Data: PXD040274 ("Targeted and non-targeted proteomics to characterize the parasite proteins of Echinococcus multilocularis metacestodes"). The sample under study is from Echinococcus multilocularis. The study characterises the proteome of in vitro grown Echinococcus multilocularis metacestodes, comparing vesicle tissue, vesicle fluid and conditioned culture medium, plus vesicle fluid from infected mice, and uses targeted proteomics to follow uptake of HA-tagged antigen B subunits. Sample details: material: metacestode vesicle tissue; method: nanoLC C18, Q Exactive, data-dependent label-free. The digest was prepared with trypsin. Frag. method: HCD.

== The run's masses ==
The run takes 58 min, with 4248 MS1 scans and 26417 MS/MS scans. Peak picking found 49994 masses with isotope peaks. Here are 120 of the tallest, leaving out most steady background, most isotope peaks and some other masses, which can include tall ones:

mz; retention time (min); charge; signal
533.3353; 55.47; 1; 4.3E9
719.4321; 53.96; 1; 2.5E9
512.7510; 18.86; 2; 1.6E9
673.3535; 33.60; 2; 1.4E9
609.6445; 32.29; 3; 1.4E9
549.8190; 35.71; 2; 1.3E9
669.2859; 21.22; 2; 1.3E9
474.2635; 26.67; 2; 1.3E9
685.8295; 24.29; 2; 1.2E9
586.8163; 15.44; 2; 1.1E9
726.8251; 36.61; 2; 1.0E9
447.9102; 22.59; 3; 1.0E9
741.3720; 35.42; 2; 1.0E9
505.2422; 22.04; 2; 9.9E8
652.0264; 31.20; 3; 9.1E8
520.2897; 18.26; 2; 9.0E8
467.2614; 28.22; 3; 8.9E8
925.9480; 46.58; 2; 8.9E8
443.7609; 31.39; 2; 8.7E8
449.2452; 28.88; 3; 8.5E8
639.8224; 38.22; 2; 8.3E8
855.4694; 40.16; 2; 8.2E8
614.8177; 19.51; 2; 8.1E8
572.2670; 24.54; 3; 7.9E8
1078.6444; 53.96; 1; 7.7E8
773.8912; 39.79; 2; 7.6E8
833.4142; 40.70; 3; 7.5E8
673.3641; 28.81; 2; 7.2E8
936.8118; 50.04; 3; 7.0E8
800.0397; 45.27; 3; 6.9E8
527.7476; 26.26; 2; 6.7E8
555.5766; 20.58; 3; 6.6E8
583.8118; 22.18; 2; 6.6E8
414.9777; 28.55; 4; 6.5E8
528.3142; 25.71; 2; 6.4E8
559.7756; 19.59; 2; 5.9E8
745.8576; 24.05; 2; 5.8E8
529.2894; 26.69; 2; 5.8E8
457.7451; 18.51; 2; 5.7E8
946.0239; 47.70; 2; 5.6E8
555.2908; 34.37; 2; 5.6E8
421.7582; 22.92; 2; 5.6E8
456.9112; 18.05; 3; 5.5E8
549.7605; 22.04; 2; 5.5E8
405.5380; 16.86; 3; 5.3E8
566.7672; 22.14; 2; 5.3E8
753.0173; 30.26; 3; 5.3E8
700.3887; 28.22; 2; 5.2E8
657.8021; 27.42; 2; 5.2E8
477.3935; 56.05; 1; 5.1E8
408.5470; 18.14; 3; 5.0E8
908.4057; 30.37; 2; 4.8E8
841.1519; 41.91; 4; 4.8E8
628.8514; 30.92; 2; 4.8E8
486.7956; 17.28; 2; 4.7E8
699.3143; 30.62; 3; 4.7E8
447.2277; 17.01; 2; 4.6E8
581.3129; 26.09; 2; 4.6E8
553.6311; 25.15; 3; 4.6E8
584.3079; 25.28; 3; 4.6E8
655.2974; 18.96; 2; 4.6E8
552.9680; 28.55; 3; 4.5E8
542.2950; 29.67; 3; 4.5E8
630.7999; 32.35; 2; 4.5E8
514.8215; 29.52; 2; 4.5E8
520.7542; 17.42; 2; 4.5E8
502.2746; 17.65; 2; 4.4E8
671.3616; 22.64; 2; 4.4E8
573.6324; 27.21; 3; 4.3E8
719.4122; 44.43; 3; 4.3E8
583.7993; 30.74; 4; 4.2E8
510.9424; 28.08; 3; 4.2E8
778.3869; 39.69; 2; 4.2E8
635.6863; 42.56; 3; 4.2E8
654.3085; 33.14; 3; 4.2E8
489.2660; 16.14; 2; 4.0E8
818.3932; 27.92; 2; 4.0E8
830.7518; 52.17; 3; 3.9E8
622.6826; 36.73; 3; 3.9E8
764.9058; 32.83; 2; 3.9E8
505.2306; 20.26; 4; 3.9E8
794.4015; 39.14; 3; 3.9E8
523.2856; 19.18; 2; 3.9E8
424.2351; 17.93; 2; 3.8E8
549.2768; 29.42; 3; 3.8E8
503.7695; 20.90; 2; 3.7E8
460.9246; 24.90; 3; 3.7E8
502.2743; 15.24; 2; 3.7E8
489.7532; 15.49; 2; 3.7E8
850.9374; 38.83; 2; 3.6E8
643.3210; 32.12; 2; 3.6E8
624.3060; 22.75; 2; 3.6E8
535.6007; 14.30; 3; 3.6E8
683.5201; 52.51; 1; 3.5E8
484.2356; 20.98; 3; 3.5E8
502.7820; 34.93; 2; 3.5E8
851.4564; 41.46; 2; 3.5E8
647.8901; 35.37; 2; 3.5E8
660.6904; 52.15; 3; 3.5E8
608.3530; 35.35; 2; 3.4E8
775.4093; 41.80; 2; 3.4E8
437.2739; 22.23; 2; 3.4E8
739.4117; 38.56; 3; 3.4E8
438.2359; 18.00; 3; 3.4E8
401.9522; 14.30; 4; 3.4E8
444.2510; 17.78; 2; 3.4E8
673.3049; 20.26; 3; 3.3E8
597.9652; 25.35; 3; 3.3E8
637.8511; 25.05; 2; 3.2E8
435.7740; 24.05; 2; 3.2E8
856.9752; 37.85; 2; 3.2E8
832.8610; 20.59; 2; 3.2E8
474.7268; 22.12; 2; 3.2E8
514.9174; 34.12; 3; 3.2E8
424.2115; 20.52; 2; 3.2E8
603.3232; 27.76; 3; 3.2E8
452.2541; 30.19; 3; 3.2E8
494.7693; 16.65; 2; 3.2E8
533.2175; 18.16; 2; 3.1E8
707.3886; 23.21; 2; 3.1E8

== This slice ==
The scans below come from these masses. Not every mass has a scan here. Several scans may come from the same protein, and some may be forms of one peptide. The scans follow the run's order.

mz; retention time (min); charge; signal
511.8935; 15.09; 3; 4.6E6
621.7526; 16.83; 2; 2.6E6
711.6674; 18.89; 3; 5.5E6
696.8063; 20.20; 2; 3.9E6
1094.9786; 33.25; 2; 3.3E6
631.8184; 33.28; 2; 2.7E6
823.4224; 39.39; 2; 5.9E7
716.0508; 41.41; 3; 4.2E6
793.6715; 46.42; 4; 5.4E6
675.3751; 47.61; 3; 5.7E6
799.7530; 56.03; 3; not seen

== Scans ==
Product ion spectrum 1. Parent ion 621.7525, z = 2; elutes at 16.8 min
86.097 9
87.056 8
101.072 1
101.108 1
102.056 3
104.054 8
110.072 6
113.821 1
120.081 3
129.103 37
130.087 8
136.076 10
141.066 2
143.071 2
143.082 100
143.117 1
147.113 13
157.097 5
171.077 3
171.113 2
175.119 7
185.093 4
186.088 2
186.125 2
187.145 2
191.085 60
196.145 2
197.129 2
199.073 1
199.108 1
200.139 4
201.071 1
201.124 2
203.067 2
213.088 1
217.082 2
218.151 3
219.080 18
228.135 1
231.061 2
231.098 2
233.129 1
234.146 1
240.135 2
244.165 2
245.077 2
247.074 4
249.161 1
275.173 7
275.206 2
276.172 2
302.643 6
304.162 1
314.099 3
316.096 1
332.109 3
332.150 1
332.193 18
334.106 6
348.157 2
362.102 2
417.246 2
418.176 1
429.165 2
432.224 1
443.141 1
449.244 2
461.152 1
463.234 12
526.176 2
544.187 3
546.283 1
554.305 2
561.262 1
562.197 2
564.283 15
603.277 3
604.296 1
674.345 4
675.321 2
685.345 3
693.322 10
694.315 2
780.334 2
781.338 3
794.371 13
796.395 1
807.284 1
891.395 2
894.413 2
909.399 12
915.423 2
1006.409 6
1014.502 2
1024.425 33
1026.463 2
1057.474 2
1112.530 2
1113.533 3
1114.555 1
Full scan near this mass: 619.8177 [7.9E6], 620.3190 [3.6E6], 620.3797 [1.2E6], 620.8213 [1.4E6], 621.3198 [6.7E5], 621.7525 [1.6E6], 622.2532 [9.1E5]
Fragment assignments:
147.113  y1
218.151  y2
275.173  y3
332.193  y4
463.234  y5
564.283  y6
693.322  y7
794.371  y8
909.399  y9
1024.425  y10
219.080  b2
334.106  b3
129.103  y1-H2O
130.087  y1-NH3
200.139  y2-H2O
201.124  y2-NH3
891.395  y9-H2O
1006.409  y10-H2O
201.071  b2-H2O
316.096  b3-H2O
191.085  a2
186.088  int. GGA
199.073  int. DT-H2O
203.067  int. DD-CO
213.088  int. TE-H2O
217.082  int. DT
231.061  int. DD
231.098  int. TE
247.074  int. MD
314.099  int. DDT-H2O
332.109  int. DDT
362.102  int. MDD
461.152  int. DDTE
101.108  Imm-K
102.056  Imm-E
104.054  Imm-M
Match: SMDDTETMGGAK
Match confidence: 99%

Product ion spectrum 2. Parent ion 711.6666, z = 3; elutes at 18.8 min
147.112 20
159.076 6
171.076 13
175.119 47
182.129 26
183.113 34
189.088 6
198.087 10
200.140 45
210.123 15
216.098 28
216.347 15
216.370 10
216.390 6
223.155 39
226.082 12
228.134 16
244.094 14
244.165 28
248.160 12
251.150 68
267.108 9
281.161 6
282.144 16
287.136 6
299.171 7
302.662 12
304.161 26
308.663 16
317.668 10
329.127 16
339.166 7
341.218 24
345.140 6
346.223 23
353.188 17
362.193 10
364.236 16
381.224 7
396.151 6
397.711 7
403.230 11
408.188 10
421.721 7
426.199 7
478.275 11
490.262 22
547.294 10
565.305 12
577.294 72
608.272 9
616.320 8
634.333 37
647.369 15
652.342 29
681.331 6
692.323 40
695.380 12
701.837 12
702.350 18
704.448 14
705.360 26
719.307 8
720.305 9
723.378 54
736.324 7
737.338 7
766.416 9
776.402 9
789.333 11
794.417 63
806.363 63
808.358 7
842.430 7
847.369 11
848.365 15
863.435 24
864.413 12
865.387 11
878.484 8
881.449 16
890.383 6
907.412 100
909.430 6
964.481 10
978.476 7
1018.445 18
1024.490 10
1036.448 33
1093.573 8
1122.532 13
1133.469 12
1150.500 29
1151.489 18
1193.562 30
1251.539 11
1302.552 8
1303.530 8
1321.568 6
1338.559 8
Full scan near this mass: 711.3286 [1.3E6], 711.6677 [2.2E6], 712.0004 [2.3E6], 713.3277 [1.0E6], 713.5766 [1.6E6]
Fragment assignments:
175.119  y1
304.161  y2
403.230  y3
490.262  y4
577.294  y5
692.323  y6
806.363  y7
907.412  y8
1036.448  y9
1150.500  y10
1251.539  y11
251.150  b2
364.236  b3
478.275  b5
565.305  b6
652.342  b7
723.378  b8
362.193  b8^2
794.417  b9
397.711  b9^2
881.449  b10
865.387  b18^2
287.136  y2-NH3
789.333  y7-NH3
890.383  y8-NH3
1018.445  y9-H2O
1133.469  y10-NH3
847.369  y17-H2O^2
346.223  b3-H2O
547.294  b6-H2O
634.333  b7-H2O
317.668  b7-H2O^2
705.360  b8-H2O
353.188  b8-H2O^2
776.402  b9-H2O
863.435  b10-H2O
964.481  b11-H2O
223.155  a2
695.380  a8
766.416  a9
159.076  int. SA
171.076  int. ST-H2O
189.088  int. ST
198.087  int. TN-H2O
216.098  int. TN
226.082  int. NE-H2O
228.134  int. LGG
244.094  int. NE
341.218  int. LLGG
345.140  int. TNE
Match: HLLGGSSAASTNETNDSSVER picked at isotope +1
Match confidence: 99%

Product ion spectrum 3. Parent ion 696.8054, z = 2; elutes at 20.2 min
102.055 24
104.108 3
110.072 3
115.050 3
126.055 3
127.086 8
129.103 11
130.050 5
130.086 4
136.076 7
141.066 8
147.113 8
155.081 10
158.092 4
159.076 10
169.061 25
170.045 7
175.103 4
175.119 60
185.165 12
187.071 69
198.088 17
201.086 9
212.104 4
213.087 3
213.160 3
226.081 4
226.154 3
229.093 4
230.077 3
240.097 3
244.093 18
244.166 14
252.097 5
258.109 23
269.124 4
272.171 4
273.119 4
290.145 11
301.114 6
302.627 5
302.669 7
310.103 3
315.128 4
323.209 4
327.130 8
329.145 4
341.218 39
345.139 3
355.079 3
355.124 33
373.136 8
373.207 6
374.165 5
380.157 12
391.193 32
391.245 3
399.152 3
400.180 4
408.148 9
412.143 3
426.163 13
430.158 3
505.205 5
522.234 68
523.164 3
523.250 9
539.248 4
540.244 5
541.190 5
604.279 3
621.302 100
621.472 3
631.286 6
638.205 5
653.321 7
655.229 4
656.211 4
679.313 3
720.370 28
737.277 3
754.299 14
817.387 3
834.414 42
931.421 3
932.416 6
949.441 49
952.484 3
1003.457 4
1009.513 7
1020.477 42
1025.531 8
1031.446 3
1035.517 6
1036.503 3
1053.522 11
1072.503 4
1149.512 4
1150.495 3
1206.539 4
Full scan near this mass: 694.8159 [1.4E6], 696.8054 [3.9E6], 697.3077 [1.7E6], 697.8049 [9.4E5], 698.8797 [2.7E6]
Fragment assignments:
175.119  y1
290.145  y2
391.193  y3
522.234  y4
621.302  y5
720.370  y6
834.414  y7
949.441  y8
1020.477  y9
1149.512  y10
1206.539  y11
187.071  b2
244.093  b3
373.136  b4
158.092  y1-NH3
273.119  y2-NH3
374.165  y3-NH3
505.205  y4-NH3
604.279  y5-NH3
817.387  y7-NH3
931.421  y8-H2O
932.416  y8-NH3
1003.457  y9-NH3
169.061  b2-H2O
226.081  b3-H2O
355.124  b4-H2O
426.163  b5-H2O
541.190  b6-H2O
655.229  b7-H2O
656.211  b7-NH3
754.299  b8-H2O
102.055  a1
159.076  a2
345.139  a4
115.050  int. GG
201.086  int. EA
230.077  int. DN
240.097  int. GEA-H2O
258.109  int. GEA
301.114  int. ADN
315.128  int. GGEA
329.145  int. DNV
400.180  int. ADNV
430.158  int. EADN
Match: EGGEADNVVMTDR
Match confidence: 99%

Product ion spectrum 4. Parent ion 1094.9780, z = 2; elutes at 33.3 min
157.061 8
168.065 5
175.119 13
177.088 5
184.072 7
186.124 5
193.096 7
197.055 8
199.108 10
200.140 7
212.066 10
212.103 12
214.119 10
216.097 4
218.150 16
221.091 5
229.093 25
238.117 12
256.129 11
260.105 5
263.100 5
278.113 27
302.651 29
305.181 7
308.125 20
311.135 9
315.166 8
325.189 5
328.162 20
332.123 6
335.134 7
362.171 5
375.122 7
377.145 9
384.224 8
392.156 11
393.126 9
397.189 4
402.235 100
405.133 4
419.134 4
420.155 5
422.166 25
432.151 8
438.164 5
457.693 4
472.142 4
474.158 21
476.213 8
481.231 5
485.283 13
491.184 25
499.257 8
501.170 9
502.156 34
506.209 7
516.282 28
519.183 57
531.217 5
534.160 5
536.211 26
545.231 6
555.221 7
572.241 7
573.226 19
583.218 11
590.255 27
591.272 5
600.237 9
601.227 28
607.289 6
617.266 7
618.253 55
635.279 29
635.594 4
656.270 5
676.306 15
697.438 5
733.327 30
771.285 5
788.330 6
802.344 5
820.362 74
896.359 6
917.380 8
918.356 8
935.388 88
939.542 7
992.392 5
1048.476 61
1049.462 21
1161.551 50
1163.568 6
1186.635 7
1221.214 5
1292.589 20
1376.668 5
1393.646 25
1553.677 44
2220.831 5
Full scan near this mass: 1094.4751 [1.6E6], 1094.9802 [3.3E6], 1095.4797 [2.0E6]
Fragment assignments: -
Match: no confident match
Seems to contain ions of: SGYNNVC(cam)TMLIDSGC(cam)NPSAK/2 at m/z 1094.48, with y2 218.150, y3 305.181, b3 308.125, y4 402.235, b4 422.166, b5 536.211, b6 635.279, y6 676.306, y7 733.327, y8 820.362, b8 896.359, y9 935.388, y10 1048.476, y11 1161.551, y12 1292.589, y13 1393.646, y14 1553.677

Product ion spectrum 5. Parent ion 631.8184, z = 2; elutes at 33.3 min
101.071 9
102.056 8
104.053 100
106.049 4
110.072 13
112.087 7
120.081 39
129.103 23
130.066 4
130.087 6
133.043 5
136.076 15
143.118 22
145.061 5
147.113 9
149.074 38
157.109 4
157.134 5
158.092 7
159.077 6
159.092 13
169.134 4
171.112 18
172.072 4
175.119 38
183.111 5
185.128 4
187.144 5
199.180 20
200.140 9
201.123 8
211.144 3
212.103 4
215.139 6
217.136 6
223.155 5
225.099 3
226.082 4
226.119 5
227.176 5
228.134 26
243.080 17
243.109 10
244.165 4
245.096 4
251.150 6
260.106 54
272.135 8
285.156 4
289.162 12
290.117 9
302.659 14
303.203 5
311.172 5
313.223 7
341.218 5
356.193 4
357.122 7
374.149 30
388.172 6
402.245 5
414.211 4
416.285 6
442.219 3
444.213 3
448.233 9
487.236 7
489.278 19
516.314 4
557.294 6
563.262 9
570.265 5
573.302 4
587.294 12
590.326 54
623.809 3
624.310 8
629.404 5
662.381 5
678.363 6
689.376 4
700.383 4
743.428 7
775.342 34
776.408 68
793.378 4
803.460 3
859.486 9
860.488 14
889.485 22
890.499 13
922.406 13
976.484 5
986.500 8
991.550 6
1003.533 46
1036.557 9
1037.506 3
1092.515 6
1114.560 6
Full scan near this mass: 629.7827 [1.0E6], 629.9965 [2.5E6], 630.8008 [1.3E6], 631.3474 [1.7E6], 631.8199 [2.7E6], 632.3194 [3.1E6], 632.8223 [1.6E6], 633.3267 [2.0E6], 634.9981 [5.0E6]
Fragment assignments:
175.119  y1
289.162  y2
402.245  y3
489.278  y4
590.326  y5
776.408  y6
889.485  y7
1003.533  y8
260.106  b2
374.149  b3
487.236  b4
157.109  y1-H2O
158.092  y1-NH3
272.135  y2-NH3
573.302  y5-NH3
986.500  y8-NH3
1114.560  y9-NH3
557.294  y9-H2O^2
243.080  b2-NH3
357.122  b3-NH3
183.111  int. SL-H2O
200.140  int. NL-CO
201.123  int. SL
228.134  int. NL
243.109  int. QN
356.193  int. QNL
414.211  int. NLW
101.071  Imm-Q
104.053  Imm-M
112.087  Imm-R-NH3
159.092  Imm-W
Match: MQNLWTSLNR
Match confidence: 99%

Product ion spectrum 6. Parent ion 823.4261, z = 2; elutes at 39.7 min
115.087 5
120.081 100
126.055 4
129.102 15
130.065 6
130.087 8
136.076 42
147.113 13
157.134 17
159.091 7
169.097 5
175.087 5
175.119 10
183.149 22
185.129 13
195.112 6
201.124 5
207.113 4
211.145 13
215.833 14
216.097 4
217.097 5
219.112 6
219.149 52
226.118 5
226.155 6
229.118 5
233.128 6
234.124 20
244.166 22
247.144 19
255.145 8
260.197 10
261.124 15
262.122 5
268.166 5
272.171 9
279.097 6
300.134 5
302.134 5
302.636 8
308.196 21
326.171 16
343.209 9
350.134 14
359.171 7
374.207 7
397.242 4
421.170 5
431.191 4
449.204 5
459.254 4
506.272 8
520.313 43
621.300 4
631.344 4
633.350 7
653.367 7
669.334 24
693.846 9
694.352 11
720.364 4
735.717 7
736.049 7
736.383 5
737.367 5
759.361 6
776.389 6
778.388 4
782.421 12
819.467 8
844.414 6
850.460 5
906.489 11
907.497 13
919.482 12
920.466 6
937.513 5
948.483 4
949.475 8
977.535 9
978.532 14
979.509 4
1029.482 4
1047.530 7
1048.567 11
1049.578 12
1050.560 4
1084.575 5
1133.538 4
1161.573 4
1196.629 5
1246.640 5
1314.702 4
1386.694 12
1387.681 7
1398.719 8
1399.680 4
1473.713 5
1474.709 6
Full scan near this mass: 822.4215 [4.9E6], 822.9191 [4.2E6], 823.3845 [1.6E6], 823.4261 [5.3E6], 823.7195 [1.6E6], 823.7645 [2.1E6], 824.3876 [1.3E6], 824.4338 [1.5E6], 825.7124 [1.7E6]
Fragment assignments:
147.113  y1
621.300  y6
720.364  y7
948.483  y9
1047.530  y10
1314.702  y13
129.102  y1-H2O
130.087  y1-NH3
1398.719  y14-NH3
Match: (ac)-TSTPAVVIDVGSGLC(cam)K
Match confidence: 60%
Other candidates: another sequence or form (confidence 40%)
Probable second peptide in the scan: FVSDFAAGSLEPYIK/2 at m/z 822.42, with b2 247.144, y2 260.197, b4 449.204, y4 520.313, y8 906.489, y10 1048.567

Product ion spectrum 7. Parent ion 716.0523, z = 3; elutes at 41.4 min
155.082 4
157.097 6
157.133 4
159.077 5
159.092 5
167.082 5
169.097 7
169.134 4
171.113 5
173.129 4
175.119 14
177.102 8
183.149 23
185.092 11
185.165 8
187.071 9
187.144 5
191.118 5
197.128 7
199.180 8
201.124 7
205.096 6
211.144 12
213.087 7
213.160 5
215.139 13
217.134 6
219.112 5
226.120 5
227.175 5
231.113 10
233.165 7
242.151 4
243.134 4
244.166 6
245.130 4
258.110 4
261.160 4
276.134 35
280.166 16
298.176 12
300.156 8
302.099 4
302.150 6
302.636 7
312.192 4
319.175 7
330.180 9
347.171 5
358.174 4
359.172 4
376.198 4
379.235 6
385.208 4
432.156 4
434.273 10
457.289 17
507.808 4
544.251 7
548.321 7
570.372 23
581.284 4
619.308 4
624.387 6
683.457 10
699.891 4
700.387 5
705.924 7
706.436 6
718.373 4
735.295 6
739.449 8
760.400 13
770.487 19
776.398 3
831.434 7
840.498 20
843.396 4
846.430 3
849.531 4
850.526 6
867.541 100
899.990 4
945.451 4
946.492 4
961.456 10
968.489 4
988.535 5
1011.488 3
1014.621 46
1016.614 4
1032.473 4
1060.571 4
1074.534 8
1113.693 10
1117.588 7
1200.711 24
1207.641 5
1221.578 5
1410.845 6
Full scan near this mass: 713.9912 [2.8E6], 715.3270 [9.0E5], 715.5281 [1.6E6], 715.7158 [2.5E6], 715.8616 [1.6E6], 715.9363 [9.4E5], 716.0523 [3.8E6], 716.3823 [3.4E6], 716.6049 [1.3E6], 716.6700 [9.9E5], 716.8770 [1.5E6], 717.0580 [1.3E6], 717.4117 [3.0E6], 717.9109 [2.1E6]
Fragment assignments:
244.166  y2
457.289  y4
570.372  y5
683.457  y6
770.487  y7
867.541  y8
434.273  y8^2
507.808  y9^2
1200.711  y11
1410.845  y13
705.924  y13^2
899.990  y17^2
276.134  b3
347.171  b4
735.295  b8
1032.473  b11
849.531  y8-H2O
319.175  a4
258.110  int. AGE
280.166  int. SPI-H2O
298.176  int. SPI
302.099  int. GED
385.208  int. SPIS
624.387  int. PSIIGR
Match: AGFAGEDSPISVFPSIIGRPK picked at isotope +1
Match confidence: 99%

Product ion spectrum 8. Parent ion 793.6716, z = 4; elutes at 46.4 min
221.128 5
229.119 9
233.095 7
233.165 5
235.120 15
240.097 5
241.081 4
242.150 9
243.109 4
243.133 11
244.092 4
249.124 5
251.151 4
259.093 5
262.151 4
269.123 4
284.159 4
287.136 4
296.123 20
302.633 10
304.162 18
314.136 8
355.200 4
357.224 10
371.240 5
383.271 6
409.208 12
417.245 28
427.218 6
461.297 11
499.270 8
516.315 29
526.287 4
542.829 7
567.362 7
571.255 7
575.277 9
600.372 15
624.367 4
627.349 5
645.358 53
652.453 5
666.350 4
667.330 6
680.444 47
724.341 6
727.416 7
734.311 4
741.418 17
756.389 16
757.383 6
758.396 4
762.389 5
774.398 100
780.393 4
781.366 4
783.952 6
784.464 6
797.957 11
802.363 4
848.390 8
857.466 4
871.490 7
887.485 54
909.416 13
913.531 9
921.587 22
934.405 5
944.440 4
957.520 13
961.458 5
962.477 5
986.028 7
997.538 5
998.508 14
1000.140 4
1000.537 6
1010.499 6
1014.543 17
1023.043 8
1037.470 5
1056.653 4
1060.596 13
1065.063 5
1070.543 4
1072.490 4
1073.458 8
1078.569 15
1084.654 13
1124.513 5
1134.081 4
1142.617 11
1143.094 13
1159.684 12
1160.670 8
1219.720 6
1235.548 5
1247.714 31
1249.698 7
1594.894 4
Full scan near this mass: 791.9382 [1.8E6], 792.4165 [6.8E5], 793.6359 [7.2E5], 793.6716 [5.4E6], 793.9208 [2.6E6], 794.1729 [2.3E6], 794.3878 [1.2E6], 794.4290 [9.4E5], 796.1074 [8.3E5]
Fragment assignments:
304.162  y2
417.245  y3
516.315  y4
645.358  y5
774.398  y6
887.485  y7
962.477  y17^2
357.224  b3
567.362  b5
680.444  b6
921.587  b8
461.297  b8^2
1084.654  b9
542.829  b9^2
1247.714  b10
624.367  b10^2
741.418  b12^2
797.957  b13^2
871.490  b14^2
957.520  b16^2
986.028  b17^2
1014.543  b18^2
1078.569  b19^2
287.136  y2-NH3
627.349  y5-H2O
756.389  y6-H2O
997.538  y8-H2O
998.508  y8-NH3
499.270  y8-H2O^2
1134.081  b20-NH3^2
652.453  a6
1056.653  a9
1219.720  a10
229.119  int. EV
235.120  int. PH
241.081  int. EE-H2O
242.150  int. IQ
243.109  int. GGQ
243.133  int. LE
251.151  int. HI
259.093  int. EE
Match: SLRPLLIQYYPHIFGDGGQQLEEVLER picked at isotope +1
Match confidence: 99%

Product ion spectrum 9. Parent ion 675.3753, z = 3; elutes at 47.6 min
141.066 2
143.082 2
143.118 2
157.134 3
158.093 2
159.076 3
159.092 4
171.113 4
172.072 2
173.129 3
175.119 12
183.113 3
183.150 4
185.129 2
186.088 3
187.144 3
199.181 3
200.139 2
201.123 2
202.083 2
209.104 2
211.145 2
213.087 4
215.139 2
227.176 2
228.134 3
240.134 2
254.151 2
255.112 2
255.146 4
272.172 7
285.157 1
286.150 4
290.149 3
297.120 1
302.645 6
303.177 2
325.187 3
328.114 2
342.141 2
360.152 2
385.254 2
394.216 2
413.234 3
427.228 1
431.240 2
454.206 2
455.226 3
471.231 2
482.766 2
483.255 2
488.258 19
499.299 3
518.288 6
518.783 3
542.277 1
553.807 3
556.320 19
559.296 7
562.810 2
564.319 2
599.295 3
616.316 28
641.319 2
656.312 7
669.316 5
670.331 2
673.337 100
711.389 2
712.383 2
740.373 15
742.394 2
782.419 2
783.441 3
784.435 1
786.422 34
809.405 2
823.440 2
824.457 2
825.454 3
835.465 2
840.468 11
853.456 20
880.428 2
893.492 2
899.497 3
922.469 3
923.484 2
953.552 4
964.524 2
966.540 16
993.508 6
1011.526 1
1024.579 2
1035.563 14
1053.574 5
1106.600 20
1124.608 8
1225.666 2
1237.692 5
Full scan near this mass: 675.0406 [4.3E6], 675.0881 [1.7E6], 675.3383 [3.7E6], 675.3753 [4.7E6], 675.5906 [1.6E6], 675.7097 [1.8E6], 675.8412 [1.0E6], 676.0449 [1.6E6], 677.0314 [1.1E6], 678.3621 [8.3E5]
Fragment assignments:
175.119  y1
303.177  y2
431.240  y3
488.258  y4
559.296  y5
616.316  y6
673.337  y7
786.422  y8
899.497  y9
143.082  b2
290.149  b3
740.373  b7
853.456  b8
427.228  b8^2
966.540  b9
1053.574  b10
1124.608  b11
562.810  b11^2
1237.692  b12
158.093  y1-NH3
286.150  y2-NH3
471.231  y4-NH3
599.295  y6-NH3
656.312  y7-NH3
1035.563  b10-H2O
518.288  b10-H2O^2
1106.600  b11-H2O
553.807  b11-H2O^2
712.383  a7
141.066  int. SA-H2O
143.118  int. LG-CO
157.134  int. AL-CO
159.076  int. SA
171.113  int. LG
173.129  int. LS-CO
183.113  int. LS-H2O
185.129  int. AL
186.088  int. GQ
199.181  int. LL-CO
201.123  int. LS
209.104  int. HA
227.176  int. LL
228.134  int. LGG
Match: AAFLEHALLSAILGGAGQQR picked at isotope +1
Match confidence: 99%

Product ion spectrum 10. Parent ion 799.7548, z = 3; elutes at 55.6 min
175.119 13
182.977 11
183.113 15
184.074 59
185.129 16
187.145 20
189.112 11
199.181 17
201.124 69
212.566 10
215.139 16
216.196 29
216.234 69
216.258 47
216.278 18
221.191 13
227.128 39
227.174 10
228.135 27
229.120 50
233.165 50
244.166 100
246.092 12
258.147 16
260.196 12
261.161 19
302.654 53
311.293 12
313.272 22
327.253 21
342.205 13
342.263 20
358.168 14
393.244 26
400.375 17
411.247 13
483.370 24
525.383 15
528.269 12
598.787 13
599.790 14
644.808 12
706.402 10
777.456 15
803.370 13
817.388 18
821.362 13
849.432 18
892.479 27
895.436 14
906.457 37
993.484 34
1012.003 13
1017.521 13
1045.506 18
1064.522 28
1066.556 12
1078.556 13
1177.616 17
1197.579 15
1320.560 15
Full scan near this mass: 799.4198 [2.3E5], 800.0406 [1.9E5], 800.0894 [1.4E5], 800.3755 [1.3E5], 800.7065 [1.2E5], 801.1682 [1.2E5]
Fragment assignments: -
Match: no reliable match

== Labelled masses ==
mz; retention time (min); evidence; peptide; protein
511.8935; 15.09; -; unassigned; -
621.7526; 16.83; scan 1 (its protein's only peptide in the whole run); SMDDTETMGGAK; DNA binding SAP (A0A068YFU4) (rests on one peptide)
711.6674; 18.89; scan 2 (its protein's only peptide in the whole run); HLLGGSSAASTNETNDSSVER picked at isotope +1; DNA binding SAP (A0A068YFU4) (rests on one peptide)
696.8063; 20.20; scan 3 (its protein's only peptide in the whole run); EGGEADNVVMTDR; Transmembrane protein 144 (A0A068YD56) (rests on one peptide)
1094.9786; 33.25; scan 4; unassigned; -
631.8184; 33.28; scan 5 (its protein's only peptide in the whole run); MQNLWTSLNR; COP9 signalosome complex subunit 4 (A0A068Y3M9) (rests on one peptide)
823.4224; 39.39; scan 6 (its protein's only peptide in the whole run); (ac)-TSTPAVVIDVGSGLC(cam)K (uncertain); Actin (A0A068YDZ6), if the peptide is right (rests on one peptide)
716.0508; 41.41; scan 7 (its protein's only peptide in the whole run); AGFAGEDSPISVFPSIIGRPK picked at isotope +1; Actin (A0A068YDZ6) (rests on one peptide)
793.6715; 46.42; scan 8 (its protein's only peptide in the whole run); SLRPLLIQYYPHIFGDGGQQLEEVLER picked at isotope +1; COP9 signalosome complex subunit 4 (A0A068Y3M9) (rests on one peptide)
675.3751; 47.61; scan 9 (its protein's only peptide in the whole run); AAFLEHALLSAILGGAGQQR picked at isotope +1; COP9 signalosome complex subunit 4 (A0A068Y3M9) (rests on one peptide)
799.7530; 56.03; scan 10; unassigned; -

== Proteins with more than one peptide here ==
- Scans 1 and 2: 2 peptides of DNA binding SAP (EmuJ_001144550, A0A068YFU4). These scans cover residues 375-395 and 401-412 of its 609 residues.
- Scans 5, 8 and 9: 3 peptides of COP9 signalosome complex subunit 4 (EmuJ_000688950, A0A068Y3M9). These scans cover residues 227-246, 284-310 and 382-391 of its 412 residues.